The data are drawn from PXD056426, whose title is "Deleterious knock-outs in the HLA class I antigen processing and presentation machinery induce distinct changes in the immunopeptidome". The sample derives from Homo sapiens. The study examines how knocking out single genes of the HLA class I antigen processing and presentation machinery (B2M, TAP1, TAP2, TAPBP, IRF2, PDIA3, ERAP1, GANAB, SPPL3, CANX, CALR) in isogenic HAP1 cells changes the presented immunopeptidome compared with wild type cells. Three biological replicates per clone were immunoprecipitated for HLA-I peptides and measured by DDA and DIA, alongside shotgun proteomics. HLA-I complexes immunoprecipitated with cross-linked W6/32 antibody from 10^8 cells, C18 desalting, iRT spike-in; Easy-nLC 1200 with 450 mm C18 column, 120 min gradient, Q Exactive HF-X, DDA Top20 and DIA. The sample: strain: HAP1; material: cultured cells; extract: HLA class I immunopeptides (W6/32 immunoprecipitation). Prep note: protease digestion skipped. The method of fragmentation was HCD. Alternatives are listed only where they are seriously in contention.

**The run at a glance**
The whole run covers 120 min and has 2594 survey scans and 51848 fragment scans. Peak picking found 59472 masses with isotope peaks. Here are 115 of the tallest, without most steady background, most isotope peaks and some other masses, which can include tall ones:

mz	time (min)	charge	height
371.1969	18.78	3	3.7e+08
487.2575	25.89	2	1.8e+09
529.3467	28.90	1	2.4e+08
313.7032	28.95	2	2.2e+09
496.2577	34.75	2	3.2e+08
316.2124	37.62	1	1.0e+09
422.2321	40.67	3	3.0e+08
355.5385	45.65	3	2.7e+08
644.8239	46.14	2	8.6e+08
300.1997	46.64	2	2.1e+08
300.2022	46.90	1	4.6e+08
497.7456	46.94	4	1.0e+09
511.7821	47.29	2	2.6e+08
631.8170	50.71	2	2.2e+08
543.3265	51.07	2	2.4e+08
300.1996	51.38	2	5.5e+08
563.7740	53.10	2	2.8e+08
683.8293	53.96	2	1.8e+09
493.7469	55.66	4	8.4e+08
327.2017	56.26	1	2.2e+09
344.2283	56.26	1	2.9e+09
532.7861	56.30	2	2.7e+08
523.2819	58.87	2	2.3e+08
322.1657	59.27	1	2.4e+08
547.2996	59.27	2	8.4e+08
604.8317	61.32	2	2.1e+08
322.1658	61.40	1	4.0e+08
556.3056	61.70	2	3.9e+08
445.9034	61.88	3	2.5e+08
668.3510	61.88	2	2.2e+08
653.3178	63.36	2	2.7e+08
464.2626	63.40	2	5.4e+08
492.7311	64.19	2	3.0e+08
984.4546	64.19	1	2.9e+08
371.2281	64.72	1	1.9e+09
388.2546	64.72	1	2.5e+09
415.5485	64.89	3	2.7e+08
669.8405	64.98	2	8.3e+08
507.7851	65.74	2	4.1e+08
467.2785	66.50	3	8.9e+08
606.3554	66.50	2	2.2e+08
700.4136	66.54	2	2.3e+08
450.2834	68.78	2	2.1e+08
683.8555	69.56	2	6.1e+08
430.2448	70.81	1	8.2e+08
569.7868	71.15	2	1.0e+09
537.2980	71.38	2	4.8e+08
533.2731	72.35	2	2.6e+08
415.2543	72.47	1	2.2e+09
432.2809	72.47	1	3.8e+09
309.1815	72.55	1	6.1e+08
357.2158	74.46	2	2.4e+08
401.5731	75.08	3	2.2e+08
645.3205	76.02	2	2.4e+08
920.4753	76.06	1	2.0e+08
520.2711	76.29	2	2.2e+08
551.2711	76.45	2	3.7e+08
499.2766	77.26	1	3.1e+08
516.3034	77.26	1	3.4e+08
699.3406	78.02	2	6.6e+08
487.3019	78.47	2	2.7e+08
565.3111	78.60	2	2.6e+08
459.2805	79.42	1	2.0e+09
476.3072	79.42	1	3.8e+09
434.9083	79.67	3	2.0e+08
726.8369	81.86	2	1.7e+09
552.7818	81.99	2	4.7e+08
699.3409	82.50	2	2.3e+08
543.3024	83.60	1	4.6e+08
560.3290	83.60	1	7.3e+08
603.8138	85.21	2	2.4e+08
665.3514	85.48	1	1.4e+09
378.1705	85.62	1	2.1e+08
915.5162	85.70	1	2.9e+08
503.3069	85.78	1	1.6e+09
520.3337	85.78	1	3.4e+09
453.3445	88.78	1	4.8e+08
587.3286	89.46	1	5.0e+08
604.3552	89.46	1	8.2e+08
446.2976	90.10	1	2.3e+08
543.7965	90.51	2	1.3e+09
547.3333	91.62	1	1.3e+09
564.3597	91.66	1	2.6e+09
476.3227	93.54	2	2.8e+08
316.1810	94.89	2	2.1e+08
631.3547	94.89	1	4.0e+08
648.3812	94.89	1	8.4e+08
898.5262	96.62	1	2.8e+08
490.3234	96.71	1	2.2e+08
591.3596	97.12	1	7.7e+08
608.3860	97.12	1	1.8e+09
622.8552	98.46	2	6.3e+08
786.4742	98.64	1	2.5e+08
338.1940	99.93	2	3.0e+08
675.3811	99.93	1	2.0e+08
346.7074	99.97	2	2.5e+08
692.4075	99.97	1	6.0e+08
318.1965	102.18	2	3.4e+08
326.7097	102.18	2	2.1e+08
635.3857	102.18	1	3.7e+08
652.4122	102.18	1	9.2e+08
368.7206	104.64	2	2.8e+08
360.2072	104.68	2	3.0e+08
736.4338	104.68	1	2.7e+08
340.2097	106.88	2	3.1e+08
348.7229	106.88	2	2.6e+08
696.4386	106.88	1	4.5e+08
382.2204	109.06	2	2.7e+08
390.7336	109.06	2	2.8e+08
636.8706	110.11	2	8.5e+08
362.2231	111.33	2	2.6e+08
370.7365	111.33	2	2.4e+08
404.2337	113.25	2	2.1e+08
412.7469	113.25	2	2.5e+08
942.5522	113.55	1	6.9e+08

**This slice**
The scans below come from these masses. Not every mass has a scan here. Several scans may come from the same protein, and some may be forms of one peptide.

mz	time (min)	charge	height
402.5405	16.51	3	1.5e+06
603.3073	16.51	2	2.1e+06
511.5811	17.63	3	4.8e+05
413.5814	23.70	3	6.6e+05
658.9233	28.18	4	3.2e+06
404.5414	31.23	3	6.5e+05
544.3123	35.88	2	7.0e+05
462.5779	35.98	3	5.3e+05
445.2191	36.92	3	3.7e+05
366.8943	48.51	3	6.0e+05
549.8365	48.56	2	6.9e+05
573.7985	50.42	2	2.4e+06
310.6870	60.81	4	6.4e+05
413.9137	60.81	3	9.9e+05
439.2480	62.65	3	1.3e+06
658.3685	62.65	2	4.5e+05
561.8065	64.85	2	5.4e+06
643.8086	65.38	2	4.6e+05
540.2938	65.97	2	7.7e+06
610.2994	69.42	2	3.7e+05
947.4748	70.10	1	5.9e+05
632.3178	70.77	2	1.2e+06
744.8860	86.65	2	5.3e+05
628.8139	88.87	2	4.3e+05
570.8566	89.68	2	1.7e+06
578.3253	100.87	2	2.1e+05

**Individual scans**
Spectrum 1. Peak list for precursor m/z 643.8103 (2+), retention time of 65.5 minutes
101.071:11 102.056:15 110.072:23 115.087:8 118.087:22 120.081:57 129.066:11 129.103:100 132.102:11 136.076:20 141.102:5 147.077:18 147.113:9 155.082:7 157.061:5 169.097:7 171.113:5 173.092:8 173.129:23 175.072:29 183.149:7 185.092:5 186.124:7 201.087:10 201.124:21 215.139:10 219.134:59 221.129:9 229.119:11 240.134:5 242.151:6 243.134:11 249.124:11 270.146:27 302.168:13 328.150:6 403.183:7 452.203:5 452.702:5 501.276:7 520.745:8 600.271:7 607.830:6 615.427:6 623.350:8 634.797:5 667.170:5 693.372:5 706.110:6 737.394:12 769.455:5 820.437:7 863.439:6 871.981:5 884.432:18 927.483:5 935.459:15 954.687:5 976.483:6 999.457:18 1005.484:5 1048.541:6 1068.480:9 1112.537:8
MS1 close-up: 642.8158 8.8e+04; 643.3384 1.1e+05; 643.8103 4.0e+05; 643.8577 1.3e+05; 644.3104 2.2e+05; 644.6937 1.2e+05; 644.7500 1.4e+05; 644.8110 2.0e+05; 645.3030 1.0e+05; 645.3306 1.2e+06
Peak assignments: 118.087: y1 | 120.081: F immonium | 147.077: a2 | 157.061: b2-18 | 175.072: b2 | 201.124: y2-18 | 219.134: y2 | 221.129: int TF-28 | 229.119: int LD | 249.124: int TF | 270.146: b3-18 | 403.183: b4 | 452.203: b8-18^2+ | 452.702: b8-18^2+ iso1 | 623.350: y5 | 634.797: precursor-18^2+ | 737.394: y6 | 820.437: y7-64 | 884.432: y7 | 935.459: y8-64 | 999.457: y8 | 1048.541: y9-64 | 1068.480: b9 | 1112.537: y9
Top candidate: SSLDM[+15.9949]NRTFTV
Probability: 0.99
Competing matches: nothing close

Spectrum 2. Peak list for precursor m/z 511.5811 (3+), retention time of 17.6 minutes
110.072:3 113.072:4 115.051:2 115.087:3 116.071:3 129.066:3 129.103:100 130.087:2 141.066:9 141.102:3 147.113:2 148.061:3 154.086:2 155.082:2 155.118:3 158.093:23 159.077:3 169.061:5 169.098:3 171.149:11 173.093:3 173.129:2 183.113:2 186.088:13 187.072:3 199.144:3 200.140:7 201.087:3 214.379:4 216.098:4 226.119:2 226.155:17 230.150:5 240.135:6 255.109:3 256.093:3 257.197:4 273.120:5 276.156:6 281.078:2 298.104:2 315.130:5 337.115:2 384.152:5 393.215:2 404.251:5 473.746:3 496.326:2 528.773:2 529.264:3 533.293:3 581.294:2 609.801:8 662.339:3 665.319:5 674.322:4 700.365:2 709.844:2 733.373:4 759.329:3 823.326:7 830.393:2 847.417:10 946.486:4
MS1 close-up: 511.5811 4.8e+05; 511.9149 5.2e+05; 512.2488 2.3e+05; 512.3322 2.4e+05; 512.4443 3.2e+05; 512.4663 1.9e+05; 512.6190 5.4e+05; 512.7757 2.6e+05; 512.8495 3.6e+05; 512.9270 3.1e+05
Peak assignments: 148.061: y1 | 158.093: a2 | 169.061: b2-17 | 186.088: b2 | 255.109: int GSQ-18 | 273.120: int GSQ | 276.156: y2 | 298.104: b3-17 | 315.130: b3 | 404.251: y3 | 473.746: y8^2+ | 528.773: y9-18^2+ | 529.264: y9-17^2+ | 533.293: y4 | 581.294: y10^2+ | 609.801: y11^2+ | 662.339: y5 | 665.319: y12-18^2+ | 674.322: y12^2+ | 709.844: y13^2+ | 733.373: y6 | 830.393: y7-17 | 847.417: y7 | 946.486: y8
Top candidate: NAEGSQVNAEEKKE
Probability: 0.99
Competing matches: nothing close

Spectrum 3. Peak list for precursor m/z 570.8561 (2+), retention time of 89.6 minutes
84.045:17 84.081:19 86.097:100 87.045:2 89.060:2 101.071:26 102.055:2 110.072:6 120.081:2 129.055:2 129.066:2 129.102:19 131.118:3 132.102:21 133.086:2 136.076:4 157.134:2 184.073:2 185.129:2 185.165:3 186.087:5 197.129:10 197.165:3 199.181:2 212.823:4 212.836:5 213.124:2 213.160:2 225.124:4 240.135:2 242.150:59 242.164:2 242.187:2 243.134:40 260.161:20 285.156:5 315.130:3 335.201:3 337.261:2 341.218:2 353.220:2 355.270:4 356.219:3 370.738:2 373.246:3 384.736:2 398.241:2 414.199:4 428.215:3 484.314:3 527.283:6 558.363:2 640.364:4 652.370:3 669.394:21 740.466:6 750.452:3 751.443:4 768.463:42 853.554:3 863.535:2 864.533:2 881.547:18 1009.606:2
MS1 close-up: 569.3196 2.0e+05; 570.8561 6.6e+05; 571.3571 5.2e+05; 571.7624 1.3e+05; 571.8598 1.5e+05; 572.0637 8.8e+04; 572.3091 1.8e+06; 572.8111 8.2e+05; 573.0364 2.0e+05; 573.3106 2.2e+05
Peak assignments: 84.045: E-18 immonium | 84.081: K-17 immonium | 86.097: L/I immonium | 101.071: Q immonium | 102.055: E immonium | 132.102: y1 | 185.165: int VI-28 | 186.087: int GQ | 213.160: int VI | 242.150: y2-18 | 242.187: b2 | 243.134: y2-17 | 260.161: y2 | 285.156: int GQV | 315.130: int EGQ | 335.201: b6^2+ | 337.261: b3-18 | 341.218: int QVI | 355.270: b3 | 356.219: y3-17 | 373.246: y3 | 384.736: b7^2+ | 398.241: int GQVI | 414.199: int EGQV | 428.215: int LEGQ | 484.314: b4 | 640.364: y6-17 | 652.370: b6-17 | 669.394: b6 | 740.466: a7 | 750.452: b7-18 | 751.443: b7-17 | 768.463: b7 | 853.554: a8 | 863.535: b8-18 | 864.533: b8-18 iso1 | 881.547: b8 | 1009.606: b9
Top candidate: KLLEGQVIQL
Probability: 0.99
Competing matches: nothing close

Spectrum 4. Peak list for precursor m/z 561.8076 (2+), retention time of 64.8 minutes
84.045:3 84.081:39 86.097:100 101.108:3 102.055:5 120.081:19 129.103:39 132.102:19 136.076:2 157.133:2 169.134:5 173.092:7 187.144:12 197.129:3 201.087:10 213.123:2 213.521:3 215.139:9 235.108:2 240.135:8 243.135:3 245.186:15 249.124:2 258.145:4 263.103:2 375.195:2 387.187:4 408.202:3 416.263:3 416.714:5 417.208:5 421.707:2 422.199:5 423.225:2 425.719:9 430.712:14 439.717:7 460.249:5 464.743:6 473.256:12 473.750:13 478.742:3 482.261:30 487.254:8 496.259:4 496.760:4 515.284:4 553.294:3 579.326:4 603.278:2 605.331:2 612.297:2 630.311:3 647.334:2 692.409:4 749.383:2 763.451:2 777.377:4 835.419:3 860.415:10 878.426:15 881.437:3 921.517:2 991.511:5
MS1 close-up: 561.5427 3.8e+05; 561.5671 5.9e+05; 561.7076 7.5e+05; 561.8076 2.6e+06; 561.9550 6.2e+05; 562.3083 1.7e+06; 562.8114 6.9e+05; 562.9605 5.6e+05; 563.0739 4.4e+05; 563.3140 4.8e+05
Peak assignments: 84.045: E-18 immonium | 84.081: K-17 immonium | 86.097: L/I immonium | 101.108: a1 | 102.055: E immonium | 120.081: F immonium | 132.102: y1 | 187.144: int TI-28 | 197.129: int TI-18 | 215.139: int TI | 235.108: int DF-28 | 240.135: b2-18 | 245.186: y2 | 249.124: int FT | 258.145: b2 | 263.103: int DF | 387.187: b3 | 430.712: b7-18^2+ | 439.717: b7^2+ | 487.254: b8-18^2+ | 496.259: b8^2+ | 496.760: b8^2+ iso1 | 515.284: b4 | 553.294: precursor-17^2+ | 612.297: b5-18 | 630.311: b5 | 749.383: a6 | 777.377: b6 | 860.415: b7-18 | 878.426: b7 | 991.511: b8
Top candidate: KEEKDFTIL
Probability: 0.99
Competing matches: nothing close
Likely co-fragmented peptide: AEASALYGRAL, charge 2, m/z 561.30; its peaks: 201.087: b2 | 416.263: y4 | 579.326: y5 | 692.409: y6 | 763.451: y7 | 921.517: y9

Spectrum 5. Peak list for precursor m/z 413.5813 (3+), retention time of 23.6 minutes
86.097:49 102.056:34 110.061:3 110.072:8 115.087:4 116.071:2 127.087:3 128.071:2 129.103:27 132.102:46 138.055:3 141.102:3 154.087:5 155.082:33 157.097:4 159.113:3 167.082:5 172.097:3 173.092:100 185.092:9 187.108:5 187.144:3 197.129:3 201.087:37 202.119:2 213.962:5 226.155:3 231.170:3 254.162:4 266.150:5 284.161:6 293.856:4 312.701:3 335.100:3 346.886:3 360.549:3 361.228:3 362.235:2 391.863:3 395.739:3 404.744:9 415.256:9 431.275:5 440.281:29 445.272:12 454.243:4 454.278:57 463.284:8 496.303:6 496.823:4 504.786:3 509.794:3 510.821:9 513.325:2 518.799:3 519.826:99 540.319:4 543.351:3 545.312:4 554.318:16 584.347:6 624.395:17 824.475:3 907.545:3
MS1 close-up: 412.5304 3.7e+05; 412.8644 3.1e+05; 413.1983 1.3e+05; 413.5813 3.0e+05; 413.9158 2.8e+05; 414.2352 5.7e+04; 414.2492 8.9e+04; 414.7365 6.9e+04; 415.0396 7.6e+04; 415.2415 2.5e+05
Peak assignments: 86.097: L/I immonium | 102.056: E immonium | 132.102: y1 | 157.097: int PS-28 | 159.113: int SV-28 | 167.082: int PS-18 | 173.092: a2 | 185.092: int PS | 187.108: int SV | 201.087: b2 | 226.155: int KP | 231.170: y2 | 254.162: int PR | 266.150: int PSV-18 | 284.161: int PSV | 346.886: y9^3+ | 415.256: y4 | 454.243: b4 | 496.303: int PRNK | 504.786: b9^2+ | 510.821: y9-18^2+ | 519.826: y9^2+ | 543.351: y5 | 545.312: b10-18^2+ | 554.318: b10^2+ | 584.347: y10^2+ | 624.395: int PRNKK | 824.475: b7
Top candidate: AEPRNKKPSVL
Probability: 0.99
Competing matches: nothing close

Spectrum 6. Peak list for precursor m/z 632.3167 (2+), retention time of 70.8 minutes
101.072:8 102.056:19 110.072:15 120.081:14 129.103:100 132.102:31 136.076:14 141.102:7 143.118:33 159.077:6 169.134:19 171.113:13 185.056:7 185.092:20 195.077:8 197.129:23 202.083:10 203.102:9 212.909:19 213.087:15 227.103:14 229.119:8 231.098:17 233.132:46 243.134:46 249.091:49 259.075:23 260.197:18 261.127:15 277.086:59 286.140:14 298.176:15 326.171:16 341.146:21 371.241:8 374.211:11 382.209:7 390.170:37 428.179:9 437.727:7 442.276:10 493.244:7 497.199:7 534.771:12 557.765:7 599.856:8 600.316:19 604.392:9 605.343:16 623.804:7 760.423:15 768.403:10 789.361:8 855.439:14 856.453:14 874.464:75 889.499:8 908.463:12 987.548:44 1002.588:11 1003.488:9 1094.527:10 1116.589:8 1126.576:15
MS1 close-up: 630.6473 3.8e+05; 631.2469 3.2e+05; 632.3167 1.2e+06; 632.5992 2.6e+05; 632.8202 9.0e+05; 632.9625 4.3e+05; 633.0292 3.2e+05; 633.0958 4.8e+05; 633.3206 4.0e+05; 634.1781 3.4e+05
Peak assignments: 102.056: E immonium | 132.102: y1 | 213.087: b2-64 | 243.134: y2-18 | 249.091: a2 | 259.075: b2-18 | 277.086: b2 | 326.171: b3-64 | 371.241: int RLT | 390.170: b3 | 493.244: b8-18^2+ | 557.765: b9-18^2+ | 600.316: precursor-64^2+ | 623.804: precursor-17^2+ | 760.423: y6 | 789.361: b6 | 856.453: y7-18 | 874.464: y7 | 987.548: y8 | 1003.488: b8 | 1116.589: y9
Top candidate: M[+15.9949]EINERLTEL
Probability: 0.99
Competing matches: nothing close

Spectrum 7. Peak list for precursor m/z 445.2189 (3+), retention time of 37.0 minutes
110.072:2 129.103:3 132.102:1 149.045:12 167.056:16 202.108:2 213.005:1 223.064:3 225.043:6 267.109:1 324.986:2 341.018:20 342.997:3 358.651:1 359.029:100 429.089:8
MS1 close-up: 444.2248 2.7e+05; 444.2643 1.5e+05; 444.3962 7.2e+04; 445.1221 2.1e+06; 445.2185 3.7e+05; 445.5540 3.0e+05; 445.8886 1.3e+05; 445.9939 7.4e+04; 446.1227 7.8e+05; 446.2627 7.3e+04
Peak assignments: 110.072: H immonium | 132.102: y1 | 267.109: b2
Top candidate: HEFSKETTNQL
Probability: 0.30
Competing matches: other (confidence 0.70)

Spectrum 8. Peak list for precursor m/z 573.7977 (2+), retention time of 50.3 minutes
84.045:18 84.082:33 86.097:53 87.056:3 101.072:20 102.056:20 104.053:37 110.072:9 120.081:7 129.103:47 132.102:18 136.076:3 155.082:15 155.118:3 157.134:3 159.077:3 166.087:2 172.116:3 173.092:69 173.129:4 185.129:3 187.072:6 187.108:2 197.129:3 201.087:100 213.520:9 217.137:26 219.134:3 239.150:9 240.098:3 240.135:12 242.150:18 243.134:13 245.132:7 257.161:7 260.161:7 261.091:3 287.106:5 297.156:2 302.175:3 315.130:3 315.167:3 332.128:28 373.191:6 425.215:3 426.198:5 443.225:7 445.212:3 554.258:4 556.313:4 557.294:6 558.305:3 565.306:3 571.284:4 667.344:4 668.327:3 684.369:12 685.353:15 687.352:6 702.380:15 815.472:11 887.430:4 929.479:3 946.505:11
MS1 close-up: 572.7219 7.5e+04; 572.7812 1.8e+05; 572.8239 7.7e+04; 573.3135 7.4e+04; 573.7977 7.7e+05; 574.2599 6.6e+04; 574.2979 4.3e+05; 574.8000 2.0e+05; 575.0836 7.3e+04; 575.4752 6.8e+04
Peak assignments: 84.045: E-18 immonium | 84.082: K-17 immonium | 86.097: L/I immonium | 101.072: Q immonium | 102.056: E immonium | 104.053: M immonium | 132.102: y1 | 159.077: int GE-28 | 173.092: a2 | 187.072: int GE | 201.087: b2 | 217.137: int MI-28 | 242.150: y2-18 | 243.134: y2-17 | 245.132: int MI | 257.161: int QK | 260.161: y2 | 261.091: int EM | 297.156: int KGE-18 | 315.130: int GEQ | 315.167: int KGE | 332.128: b3 | 373.191: int MIQ | 443.225: int QKGE | 445.212: b4 | 556.313: y5-18 | 557.294: y5-17 | 684.369: y6-18 | 685.353: y6-17 | 702.380: y6 | 887.430: b8 | 929.479: y8-17 | 946.505: y8
Top candidate: AEMIQKGEQL
Probability: 0.99
Competing matches: nothing close

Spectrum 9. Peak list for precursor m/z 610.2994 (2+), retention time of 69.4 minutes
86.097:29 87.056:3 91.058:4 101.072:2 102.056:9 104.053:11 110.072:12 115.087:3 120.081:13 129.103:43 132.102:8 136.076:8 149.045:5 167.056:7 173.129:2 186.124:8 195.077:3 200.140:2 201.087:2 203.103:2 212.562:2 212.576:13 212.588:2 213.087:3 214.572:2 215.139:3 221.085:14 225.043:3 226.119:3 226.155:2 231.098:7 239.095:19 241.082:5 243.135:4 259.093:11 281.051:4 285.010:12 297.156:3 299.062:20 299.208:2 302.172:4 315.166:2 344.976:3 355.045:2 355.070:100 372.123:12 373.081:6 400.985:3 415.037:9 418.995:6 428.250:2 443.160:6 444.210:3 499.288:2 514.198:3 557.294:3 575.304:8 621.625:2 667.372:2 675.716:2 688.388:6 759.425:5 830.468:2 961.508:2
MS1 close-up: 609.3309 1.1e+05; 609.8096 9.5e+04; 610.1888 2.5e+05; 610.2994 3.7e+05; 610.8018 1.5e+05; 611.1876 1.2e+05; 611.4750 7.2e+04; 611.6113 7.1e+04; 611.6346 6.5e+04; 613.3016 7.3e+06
Peak assignments: 86.097: L/I immonium | 102.056: a1 | 104.053: M immonium | 132.102: y1 | 231.098: a2 | 241.082: b2-18 | 243.135: y2-18 | 259.093: b2 | 297.156: int GKE-18 | 299.208: int LGK | 315.166: int GKE | 372.123: b3-18 | 428.250: int LGKE | 443.160: b4-18 | 444.210: int GKEE | 514.198: b5-18 | 557.294: y5-18 | 575.304: y5 | 688.388: y6 | 759.425: y7 | 830.468: y8 | 961.508: y9
Top candidate: EEMAALGKEEL
Probability: 0.99
Competing matches: nothing close

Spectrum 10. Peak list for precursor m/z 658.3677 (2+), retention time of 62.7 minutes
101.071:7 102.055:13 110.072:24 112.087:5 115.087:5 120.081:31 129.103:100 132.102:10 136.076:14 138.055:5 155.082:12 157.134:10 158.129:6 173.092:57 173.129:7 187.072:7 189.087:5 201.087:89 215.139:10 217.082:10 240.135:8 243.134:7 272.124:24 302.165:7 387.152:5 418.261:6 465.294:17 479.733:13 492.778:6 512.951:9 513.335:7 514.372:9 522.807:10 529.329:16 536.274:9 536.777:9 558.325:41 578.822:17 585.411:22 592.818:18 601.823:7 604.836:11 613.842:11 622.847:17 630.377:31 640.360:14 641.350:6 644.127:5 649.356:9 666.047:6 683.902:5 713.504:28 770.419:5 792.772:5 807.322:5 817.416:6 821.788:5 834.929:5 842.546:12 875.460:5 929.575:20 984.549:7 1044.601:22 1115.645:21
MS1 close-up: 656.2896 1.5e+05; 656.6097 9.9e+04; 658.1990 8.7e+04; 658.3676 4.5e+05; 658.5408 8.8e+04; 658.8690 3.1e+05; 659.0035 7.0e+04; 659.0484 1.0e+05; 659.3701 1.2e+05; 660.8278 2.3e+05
Peak assignments: 102.055: E immonium | 112.087: R-17 immonium | 132.102: y1 | 173.092: a2 | 187.072: int AD | 189.087: int SE-28 | 201.087: b2 | 217.082: int SE | 272.124: b3 | 387.152: b4 | 465.294: y8^2+ | 479.733: b9^2+ | 514.372: y4 | 522.807: y9^2+ | 536.274: b10^2+ | 536.777: b10^2+ iso1 | 558.325: y10^2+ | 585.411: y5 | 592.818: b11^2+ | 613.842: y11-18^2+ | 622.847: y11^2+ | 649.356: precursor-18^2+ | 713.504: y6 | 842.546: y7 | 929.575: y8 | 1044.601: y9 | 1115.645: y10
Top candidate: AEADSEKARLLL
Probability: 0.99
Competing matches: nothing close

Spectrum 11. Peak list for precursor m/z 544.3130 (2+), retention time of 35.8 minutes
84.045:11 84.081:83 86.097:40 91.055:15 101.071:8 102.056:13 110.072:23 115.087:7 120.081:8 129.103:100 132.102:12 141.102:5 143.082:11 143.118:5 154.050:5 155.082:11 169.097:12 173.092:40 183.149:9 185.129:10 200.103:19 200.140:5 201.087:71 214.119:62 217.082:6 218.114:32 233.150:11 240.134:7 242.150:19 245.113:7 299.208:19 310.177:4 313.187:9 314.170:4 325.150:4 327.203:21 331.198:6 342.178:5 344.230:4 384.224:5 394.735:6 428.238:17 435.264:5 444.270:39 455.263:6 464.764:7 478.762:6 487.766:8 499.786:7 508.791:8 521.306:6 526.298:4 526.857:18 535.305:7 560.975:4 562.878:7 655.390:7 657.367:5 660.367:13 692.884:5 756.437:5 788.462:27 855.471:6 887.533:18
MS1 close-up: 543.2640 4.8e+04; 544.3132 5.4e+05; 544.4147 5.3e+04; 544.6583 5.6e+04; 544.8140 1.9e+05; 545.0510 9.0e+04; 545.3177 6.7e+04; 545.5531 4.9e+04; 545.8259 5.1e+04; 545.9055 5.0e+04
Peak assignments: 84.045: E-18 immonium | 84.081: K-17 immonium | 86.097: L/I immonium | 102.056: E immonium | 132.102: y1 | 173.092: a2 | 201.087: b2 | 233.150: y2 | 394.735: y7^2+ | 428.238: b8^2+ | 435.264: y8-18^2+ | 444.270: y8^2+ | 478.762: b9^2+ | 499.786: y9-18^2+ | 508.791: y9^2+ | 535.305: precursor-18^2+ | 660.367: y6 | 788.462: y7 | 855.471: b8 | 887.533: y8
Top candidate: AEVKRVGDTL
Probability: 0.99
Competing matches: nothing close

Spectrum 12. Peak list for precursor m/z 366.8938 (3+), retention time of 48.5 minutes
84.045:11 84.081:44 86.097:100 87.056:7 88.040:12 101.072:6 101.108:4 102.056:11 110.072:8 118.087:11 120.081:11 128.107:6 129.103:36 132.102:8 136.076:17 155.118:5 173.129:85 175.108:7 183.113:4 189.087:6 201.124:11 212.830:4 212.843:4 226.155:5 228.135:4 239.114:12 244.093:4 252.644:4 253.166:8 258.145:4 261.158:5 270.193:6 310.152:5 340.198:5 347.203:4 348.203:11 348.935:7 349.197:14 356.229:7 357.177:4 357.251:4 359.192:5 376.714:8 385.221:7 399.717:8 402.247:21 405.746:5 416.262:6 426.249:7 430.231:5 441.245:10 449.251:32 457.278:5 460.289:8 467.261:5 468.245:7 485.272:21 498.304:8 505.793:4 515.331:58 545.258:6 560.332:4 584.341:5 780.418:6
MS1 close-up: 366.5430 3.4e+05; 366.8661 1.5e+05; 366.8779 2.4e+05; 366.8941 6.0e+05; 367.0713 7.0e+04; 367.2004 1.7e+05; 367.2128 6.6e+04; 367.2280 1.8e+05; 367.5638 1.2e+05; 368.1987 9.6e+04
Peak assignments: 84.045: E-18 immonium | 84.081: K-17 immonium | 86.097: L/I immonium | 87.056: N immonium | 101.072: Q immonium | 101.108: a1 | 102.056: E immonium | 118.087: y1 | 228.135: y2-18 | 356.229: b3 | 357.177: int LNE | 385.221: y3-17 | 402.247: y3 | 457.278: a4 | 467.261: b4-18 | 468.245: b4-17 | 485.272: b4 | 498.304: y4-17 | 515.331: y4 | 584.341: b5
Top candidate: KLNEVIRQV
Probability: 0.99
Competing matches: nothing close

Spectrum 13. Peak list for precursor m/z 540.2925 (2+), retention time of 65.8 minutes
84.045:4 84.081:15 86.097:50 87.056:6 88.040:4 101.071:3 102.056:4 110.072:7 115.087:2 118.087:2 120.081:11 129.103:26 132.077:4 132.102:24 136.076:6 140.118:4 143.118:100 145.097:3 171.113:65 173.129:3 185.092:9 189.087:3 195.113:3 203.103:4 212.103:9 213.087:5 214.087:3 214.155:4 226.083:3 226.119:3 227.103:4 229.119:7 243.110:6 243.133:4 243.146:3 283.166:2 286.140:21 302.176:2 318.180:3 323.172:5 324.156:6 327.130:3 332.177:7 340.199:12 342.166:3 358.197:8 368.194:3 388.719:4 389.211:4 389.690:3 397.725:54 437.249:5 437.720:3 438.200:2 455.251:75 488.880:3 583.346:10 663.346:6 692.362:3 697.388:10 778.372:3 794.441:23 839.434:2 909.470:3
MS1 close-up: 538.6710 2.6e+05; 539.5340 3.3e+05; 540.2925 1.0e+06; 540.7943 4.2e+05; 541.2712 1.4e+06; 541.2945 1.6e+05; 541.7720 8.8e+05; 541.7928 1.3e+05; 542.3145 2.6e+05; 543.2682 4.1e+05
Peak assignments: 84.045: E-18 immonium | 84.081: K-17 immonium | 86.097: L/I immonium | 87.056: N immonium | 88.040: D immonium | 102.056: E immonium | 132.102: y1 | 143.118: a2 | 171.113: b2 | 185.092: int DP-28 | 195.113: int PP | 212.103: int PN | 213.087: int DP | 227.103: int PE | 229.119: int LD | 243.133: y2-18 | 243.146: int NK | 286.140: b3 | 324.156: int PPE | 327.130: int DPN | 340.199: int PNK | 358.197: y3 | 388.719: y7-18^2+ | 389.211: y7-17^2+ | 397.725: y7^2+ | 437.249: int PNKP | 455.251: y4 | 583.346: y5 | 663.346: int PNKPPE | 697.388: y6 | 794.441: y7 | 909.470: y8
Top candidate: GLDPNKPPEL
Probability: 0.99
Competing matches: nothing close

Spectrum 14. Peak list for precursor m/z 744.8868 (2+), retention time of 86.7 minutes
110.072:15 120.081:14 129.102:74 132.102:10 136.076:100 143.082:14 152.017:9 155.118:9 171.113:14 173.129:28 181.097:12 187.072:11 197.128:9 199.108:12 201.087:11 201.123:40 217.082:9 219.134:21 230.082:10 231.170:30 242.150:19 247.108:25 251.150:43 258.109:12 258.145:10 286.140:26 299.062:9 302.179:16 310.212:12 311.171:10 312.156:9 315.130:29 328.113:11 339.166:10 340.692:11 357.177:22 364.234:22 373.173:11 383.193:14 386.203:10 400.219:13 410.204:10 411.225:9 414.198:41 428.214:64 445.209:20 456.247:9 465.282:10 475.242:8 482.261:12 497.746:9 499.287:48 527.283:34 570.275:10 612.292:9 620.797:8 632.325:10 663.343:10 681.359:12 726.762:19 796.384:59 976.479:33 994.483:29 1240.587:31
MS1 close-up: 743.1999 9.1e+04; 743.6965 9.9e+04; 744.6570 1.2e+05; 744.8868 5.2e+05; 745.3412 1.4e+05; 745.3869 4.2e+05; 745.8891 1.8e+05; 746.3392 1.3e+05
Peak assignments: 110.072: H immonium | 132.102: y1 | 136.076: Y immonium | 231.170: y2 | 251.150: b2 | 364.234: b3 | 465.282: b4 | 497.746: b9^2+ | 570.275: b10-18^2+ | 620.797: b11-18^2+ | 663.343: b6-18 | 681.359: b6 | 796.384: b7 | 976.479: b9-18 | 994.483: b9 | 1240.587: b11-18
Top candidate: LHITSEDPTYTVL
Probability: 0.99
Competing matches: nothing close

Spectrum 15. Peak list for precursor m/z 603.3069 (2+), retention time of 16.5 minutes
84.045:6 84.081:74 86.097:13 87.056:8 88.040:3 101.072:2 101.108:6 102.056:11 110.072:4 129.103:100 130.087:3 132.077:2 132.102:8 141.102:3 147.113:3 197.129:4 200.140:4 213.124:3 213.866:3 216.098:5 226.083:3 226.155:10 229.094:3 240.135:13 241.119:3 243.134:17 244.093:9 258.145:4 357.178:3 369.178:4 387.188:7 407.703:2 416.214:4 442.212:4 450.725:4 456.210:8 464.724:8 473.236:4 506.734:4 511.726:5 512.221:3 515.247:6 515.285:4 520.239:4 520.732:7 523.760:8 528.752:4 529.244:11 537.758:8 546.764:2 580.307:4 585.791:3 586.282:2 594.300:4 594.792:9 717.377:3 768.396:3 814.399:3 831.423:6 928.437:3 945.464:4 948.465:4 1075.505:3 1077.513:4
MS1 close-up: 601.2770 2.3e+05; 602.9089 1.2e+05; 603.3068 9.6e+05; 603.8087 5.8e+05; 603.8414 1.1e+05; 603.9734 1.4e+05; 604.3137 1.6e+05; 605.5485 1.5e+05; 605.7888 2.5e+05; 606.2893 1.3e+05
Peak assignments: 84.045: E-18 immonium | 84.081: K-17 immonium | 86.097: L/I immonium | 87.056: N immonium | 101.108: a1 | 102.056: E immonium | 132.102: y1 | 240.135: b2-18 | 241.119: b2-17 | 243.134: y2-18 | 258.145: b2 | 357.178: y3-18 | 369.178: b3-18 | 387.188: b3 | 407.703: b7-17^2+ | 416.214: b7^2+ | 464.724: b8-17^2+ | 473.236: b8^2+ | 515.285: b4 | 528.752: b9-18^2+ | 529.244: b9-17^2+ | 537.758: b9^2+ | 594.300: precursor-18^2+ | 594.792: precursor-17^2+ | 717.377: b6 | 814.399: b7-17 | 831.423: b7 | 928.437: b8-17 | 945.464: b8 | 948.465: y8 | 1077.513: y9
Top candidate: KEEKTTNNEL
Probability: 0.99
Competing matches: nothing close

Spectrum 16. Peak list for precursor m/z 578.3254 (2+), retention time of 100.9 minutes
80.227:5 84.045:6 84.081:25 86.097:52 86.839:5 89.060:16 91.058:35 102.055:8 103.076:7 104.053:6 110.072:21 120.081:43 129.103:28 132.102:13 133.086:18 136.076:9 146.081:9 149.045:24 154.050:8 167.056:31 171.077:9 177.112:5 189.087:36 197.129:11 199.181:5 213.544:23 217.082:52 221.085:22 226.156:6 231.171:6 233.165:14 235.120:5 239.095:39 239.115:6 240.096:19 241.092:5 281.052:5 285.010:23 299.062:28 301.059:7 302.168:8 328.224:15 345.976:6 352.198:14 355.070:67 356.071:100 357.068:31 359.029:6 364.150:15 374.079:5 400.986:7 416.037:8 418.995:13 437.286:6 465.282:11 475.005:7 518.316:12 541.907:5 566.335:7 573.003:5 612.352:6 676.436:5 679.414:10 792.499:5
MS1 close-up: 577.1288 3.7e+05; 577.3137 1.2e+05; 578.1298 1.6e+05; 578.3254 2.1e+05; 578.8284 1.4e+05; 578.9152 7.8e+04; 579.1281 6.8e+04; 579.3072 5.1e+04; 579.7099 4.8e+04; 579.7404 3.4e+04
Peak assignments: 84.045: E-18 immonium | 86.097: L/I immonium | 102.055: E immonium | 110.072: H immonium | 120.081: F immonium | 132.102: y1 | 189.087: a2 | 217.082: b2 | 231.171: y2 | 328.224: y3 | 352.198: int LTH | 364.150: b3 | 465.282: y4 | 566.335: y5 | 679.414: y6 | 792.499: y7
Top candidate: SEFLLTHPVL
Probability: 0.99
Competing matches: nothing close

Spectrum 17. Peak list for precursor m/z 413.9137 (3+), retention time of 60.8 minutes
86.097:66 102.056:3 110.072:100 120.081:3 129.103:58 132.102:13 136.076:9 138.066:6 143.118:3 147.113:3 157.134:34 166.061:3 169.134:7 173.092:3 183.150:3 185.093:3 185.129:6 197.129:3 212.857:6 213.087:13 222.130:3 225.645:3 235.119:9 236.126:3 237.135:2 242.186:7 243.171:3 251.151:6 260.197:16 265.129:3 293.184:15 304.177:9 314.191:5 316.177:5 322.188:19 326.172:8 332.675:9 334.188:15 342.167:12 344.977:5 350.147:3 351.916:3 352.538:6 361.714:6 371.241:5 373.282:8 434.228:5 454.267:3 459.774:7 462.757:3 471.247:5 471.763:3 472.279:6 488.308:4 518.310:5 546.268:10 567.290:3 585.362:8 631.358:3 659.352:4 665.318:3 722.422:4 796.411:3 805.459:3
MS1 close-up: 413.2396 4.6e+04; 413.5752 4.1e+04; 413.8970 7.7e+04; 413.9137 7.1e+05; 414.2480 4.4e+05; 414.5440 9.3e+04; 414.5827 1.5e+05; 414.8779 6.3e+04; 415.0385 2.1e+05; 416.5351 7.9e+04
Peak assignments: 86.097: L/I immonium | 110.072: H immonium | 132.102: y1 | 157.134: a2 | 169.134: int PV-28 | 185.093: int PD-28 | 185.129: b2 | 197.129: int PV | 213.087: int PD | 235.119: int HP | 237.135: int VH | 242.186: y2-18 | 243.171: y2-17 | 251.151: int LH | 260.197: y2 | 293.184: y5^2+ | 304.177: b3-18 | 322.188: b3 | 326.172: int PDI | 334.188: int HPV | 350.147: int HPD | 352.538: y9^3+ | 361.714: y6^2+ | 373.282: y3 | 434.228: b8^2+ | 454.267: int PDIK | 459.774: y8^2+ | 471.247: int HPVH | 488.308: y4 | 518.310: b5 | 546.268: int PVHPD | 585.362: y5 | 659.352: int PVHPDI | 722.422: y6
Top candidate: ALHPVHPDIKL
Probability: 0.99
Competing matches: nothing close

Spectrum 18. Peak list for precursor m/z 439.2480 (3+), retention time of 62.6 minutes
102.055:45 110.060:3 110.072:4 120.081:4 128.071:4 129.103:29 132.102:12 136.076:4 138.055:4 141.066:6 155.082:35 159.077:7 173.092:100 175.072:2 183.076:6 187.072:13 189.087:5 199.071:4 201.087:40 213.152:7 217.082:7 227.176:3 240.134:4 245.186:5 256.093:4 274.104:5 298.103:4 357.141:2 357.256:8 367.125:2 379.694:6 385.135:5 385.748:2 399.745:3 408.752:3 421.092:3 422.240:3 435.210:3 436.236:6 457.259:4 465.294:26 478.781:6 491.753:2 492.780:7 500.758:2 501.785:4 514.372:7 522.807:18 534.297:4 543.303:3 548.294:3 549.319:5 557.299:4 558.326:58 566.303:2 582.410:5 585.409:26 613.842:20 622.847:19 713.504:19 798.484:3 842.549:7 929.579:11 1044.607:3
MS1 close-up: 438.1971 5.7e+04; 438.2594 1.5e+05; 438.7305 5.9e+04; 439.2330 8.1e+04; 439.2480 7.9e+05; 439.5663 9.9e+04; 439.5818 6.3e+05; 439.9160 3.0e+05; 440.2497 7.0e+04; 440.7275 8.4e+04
Same neutral mass as scan 10, in a different charge state and at about the same time. Recurring here: that scan's y6, y7, y8, y8^2+, y9, y9^2+, y10^2+ and y11^2+.
Peak assignments: 102.055: E immonium | 132.102: y1 | 159.077: int AD-28 | 173.092: a2 | 183.076: b2-18 | 187.072: int AD | 189.087: int SE-28 | 199.071: int SE-18 | 201.087: b2 | 217.082: int SE | 227.176: y2-18 | 245.186: y2 | 256.093: int ADS-18 | 274.104: int ADS | 357.256: y6^2+ | 465.294: y8^2+ | 514.372: y4 | 522.807: y9^2+ | 549.319: y10-18^2+ | 558.326: y10^2+ | 585.409: y5 | 613.842: y11-18^2+ | 622.847: y11^2+ | 713.504: y6 | 842.549: y7 | 929.579: y8 | 1044.607: y9
Top candidate: AEADSEKARLLL
Probability: 0.99
Competing matches: nothing close

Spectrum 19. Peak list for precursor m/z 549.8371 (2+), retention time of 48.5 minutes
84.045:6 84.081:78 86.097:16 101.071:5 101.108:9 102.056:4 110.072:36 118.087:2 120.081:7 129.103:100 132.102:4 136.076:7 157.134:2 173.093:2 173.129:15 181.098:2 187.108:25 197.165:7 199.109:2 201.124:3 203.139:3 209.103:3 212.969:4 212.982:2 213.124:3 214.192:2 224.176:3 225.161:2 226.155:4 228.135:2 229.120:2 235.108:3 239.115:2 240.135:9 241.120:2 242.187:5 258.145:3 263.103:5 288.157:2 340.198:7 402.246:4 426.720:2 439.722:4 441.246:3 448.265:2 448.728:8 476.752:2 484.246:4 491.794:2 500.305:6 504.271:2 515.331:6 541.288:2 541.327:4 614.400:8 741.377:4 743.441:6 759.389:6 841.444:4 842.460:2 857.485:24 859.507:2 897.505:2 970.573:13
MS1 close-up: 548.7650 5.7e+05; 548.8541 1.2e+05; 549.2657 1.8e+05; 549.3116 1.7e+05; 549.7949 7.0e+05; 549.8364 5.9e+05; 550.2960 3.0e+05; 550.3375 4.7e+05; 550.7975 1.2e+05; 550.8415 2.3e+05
The same neutral mass as scan 12, at another charge and at about the same time. Shared peaks include scan 12's y1, y3 and y4.
Peak assignments: 84.045: E-18 immonium | 84.081: K-17 immonium | 86.097: L/I immonium | 101.071: Q immonium | 101.108: a1 | 102.056: E immonium | 118.087: y1 | 214.192: a2 | 224.176: b2-18 | 225.161: b2-17 | 228.135: y2-18 | 229.120: y2-17 | 242.187: b2 | 402.246: y3 | 515.331: y4 | 541.327: precursor-17^2+ | 614.400: y5 | 743.441: y6 | 857.485: y7 | 970.573: y8
Top candidate: KLNEVIRQV
Probability: 0.99
Competing matches: nothing close
Likely co-fragmented peptide: KETADITHAL, charge 2, m/z 549.80; its peaks: 132.102: y1 | 203.139: y2 | 258.145: b2 | 340.198: y3 | 441.246: y4 | 759.389: b7 | 841.444: y8

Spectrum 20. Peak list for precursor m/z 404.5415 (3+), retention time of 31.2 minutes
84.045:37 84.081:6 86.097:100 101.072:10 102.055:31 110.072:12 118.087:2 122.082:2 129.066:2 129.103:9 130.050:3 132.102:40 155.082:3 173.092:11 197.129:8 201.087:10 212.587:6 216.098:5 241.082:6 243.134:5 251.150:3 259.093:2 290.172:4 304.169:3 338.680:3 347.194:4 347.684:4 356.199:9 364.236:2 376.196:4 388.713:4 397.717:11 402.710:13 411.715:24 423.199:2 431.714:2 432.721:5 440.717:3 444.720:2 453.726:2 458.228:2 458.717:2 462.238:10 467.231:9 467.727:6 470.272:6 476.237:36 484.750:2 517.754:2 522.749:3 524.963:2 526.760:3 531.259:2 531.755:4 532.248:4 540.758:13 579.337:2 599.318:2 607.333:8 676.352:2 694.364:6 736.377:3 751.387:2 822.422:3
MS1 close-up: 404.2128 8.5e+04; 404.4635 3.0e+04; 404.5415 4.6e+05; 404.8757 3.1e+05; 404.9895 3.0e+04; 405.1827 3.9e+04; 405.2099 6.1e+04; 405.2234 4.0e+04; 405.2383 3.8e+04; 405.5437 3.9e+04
Peak assignments: 84.045: E-18 immonium | 86.097: L/I immonium | 101.072: Q immonium | 102.055: E immonium | 110.072: H immonium | 132.102: y1 | 173.092: a2 | 201.087: b2 | 216.098: int SQ | 241.082: int EE-18 | 243.134: y2-18 | 259.093: int EE | 304.169: b5^2+ | 338.680: b6-18^2+ | 347.684: b6^2+ | 402.710: b7-18^2+ | 411.715: b7^2+ | 440.717: y7-18^2+ | 467.231: b8-18^2+ | 467.727: b8-17^2+ | 470.272: b4 | 476.237: b8^2+ | 531.755: b9-18^2+ | 532.248: b9-17^2+ | 540.758: b9^2+ | 579.337: a5 | 607.333: b5 | 676.352: b6-18 | 694.364: b6 | 822.422: b7
Top candidate: AELRHSQEEL
Probability: 0.99
Competing matches: nothing close

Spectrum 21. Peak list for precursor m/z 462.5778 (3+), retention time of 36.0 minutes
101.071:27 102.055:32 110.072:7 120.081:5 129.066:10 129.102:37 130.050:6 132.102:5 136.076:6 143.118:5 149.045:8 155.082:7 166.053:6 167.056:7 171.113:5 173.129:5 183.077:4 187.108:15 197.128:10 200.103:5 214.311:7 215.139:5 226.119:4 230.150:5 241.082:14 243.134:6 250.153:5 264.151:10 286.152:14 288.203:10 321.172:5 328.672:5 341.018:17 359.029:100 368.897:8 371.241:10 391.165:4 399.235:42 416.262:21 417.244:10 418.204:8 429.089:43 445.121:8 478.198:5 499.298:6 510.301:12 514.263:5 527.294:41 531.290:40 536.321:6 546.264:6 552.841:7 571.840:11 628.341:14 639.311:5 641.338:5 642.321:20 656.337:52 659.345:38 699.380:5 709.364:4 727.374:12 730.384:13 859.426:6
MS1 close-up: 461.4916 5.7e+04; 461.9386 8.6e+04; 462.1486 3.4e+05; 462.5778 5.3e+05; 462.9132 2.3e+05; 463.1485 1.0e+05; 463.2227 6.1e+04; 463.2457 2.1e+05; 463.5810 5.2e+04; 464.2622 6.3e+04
Peak assignments: 101.071: Q immonium | 102.055: E immonium | 132.102: y1 | 264.151: b4^2+ | 286.152: b2 | 288.203: y2 | 321.172: y5-18^2+ | 328.672: b5^2+ | 371.241: a3 | 399.235: b3 | 417.244: y3 | 499.298: a4 | 514.263: y4-17 | 527.294: b4 | 531.290: y4 | 628.341: a5 | 639.311: b5-17 | 641.338: y5-18 | 642.321: y5-17 | 656.337: b5 | 659.345: y5 | 699.380: a6 | 709.364: b6-18 | 727.374: b6 | 730.384: y6 | 859.426: y7
Top candidate: RELQEAQNERL
Probability: 0.99
Competing matches: nothing close

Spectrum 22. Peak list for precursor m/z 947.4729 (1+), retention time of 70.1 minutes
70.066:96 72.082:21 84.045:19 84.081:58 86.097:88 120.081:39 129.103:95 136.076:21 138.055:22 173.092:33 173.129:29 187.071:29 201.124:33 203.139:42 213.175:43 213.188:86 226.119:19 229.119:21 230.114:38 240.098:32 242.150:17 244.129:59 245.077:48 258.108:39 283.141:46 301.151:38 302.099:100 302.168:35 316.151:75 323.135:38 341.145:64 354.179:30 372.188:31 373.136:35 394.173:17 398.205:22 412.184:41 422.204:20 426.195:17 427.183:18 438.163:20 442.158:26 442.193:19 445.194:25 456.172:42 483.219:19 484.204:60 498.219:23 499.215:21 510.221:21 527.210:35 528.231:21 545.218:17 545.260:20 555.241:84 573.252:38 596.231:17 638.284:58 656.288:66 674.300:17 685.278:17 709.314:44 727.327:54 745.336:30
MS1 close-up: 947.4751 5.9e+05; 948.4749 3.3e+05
Peak assignments: 84.045: E-18 immonium | 86.097: L/I immonium | 173.129: a2 | 201.124: b2 | 203.139: y2 | 226.119: int ATA-18 | 230.114: int GAT | 240.098: int EGA-18 | 244.129: int ATA | 258.108: int EGA | 301.151: int GATA | 302.099: int DEG | 316.151: b3 | 373.136: int DEGA | 445.194: b4 | 484.204: b5-18 | 545.260: a6 | 555.241: b6-18 | 573.252: b6 | 656.288: b7-18 | 674.300: b7 | 727.327: b8-18 | 745.336: b8
Top candidate: SLDEGATAAL
Probability: 0.98
Competing matches: nothing close

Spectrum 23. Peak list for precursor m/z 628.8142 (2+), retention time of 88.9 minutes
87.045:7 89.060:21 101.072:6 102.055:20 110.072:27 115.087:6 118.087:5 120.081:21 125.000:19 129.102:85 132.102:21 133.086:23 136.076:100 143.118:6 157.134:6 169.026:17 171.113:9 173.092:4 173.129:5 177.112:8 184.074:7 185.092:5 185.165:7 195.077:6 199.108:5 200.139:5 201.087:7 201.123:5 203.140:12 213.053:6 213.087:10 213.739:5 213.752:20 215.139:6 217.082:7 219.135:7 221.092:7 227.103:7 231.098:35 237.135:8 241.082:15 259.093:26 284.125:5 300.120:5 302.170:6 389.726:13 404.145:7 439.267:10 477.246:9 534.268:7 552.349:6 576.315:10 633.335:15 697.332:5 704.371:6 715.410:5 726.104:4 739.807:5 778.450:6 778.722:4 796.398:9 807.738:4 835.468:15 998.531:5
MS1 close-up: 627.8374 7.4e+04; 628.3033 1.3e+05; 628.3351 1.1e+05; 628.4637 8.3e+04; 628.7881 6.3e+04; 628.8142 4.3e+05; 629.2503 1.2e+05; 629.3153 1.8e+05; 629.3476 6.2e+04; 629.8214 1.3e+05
Peak assignments: 102.055: a1 | 110.072: H immonium | 132.102: y1 | 136.076: Y immonium | 203.140: y2 | 231.098: a2 | 241.082: b2-18 | 259.093: b2 | 284.125: int GPE | 389.726: y7^2+ | 404.145: b3-18 | 439.267: y4 | 477.246: int PELH | 552.349: y5 | 576.315: int PELHV | 778.450: y7 | 835.468: y8 | 998.531: y9
Top candidate: EEYGPELHVAL
Probability: 0.99
Competing matches: nothing close

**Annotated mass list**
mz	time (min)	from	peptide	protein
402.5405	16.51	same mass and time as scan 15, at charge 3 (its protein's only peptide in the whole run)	KEEKTTNNEL	CCDC112 (rests on one peptide)
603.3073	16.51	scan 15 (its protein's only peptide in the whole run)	KEEKTTNNEL	CCDC112 (rests on one peptide)
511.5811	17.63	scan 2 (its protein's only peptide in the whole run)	NAEGSQVNAEEKKE	CADM2 (rests on one peptide)
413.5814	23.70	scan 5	AEPRNKKPSVL	SNX14
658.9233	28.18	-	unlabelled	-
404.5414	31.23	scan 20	AELRHSQEEL	EDC4
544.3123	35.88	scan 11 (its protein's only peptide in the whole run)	AEVKRVGDTL	AGO4 (or a close relative) (rests on one peptide)
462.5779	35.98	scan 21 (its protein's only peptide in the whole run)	RELQEAQNERL	BRD7 (rests on one peptide)
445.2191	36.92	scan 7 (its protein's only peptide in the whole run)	HEFSKETTNQL (only a guess)	ERMARD, if the peptide is right (rests on one peptide)
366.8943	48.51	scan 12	KLNEVIRQV	AHCYL1 (or a close relative)
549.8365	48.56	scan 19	KLNEVIRQV	AHCYL1 (or a close relative)
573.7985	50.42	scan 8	AEMIQKGEQL	SMPD4
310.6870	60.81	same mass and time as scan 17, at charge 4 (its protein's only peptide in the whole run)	ALHPVHPDIKL	PIAS1 (rests on one peptide)
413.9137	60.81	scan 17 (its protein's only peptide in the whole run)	ALHPVHPDIKL	PIAS1 (rests on one peptide)
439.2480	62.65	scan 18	AEADSEKARLLL	ODF2
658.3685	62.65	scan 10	AEADSEKARLLL	ODF2
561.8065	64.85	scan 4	KEEKDFTIL	ODF2
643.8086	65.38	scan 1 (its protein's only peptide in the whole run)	SSLDM[+15.9949]NRTFTV	REPS1 (rests on one peptide)
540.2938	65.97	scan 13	GLDPNKPPEL	PRR12
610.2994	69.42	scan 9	EEMAALGKEEL	CCDC85B
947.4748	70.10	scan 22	SLDEGATAAL	PRR12
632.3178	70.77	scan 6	M[+15.9949]EINERLTEL	CDC42BPA
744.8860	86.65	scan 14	LHITSEDPTYTVL	FAM43A
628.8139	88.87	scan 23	EEYGPELHVAL	SNX14
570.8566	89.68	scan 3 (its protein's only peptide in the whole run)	KLLEGQVIQL	ZNF76 (rests on one peptide)
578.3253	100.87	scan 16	SEFLLTHPVL	EDC4

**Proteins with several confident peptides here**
- Scans 4, 10 and 18: 2 peptides of Outer dense fiber protein 2 (ODF2, Q5BJF6). These scans cover residues 187-195 and 298-309 of its 829 residues.
- Scans 5 and 23: 2 peptides of Sorting nexin-14 (SNX14, Q9Y5W7). These scans cover residues 224-234 and 323-333 of its 946 residues.
- Scans 13 and 22: 2 peptides of Proline-rich protein 12 (PRR12, Q9ULL5). These scans cover residues 709-718 and 1009-1018 of its 2036 residues.
- Scans 16 and 20: 2 peptides of Enhancer of mRNA-decapping protein 4 (EDC4, Q6P2E9). These scans cover residues 451-460 and 962-971 of its 1401 residues.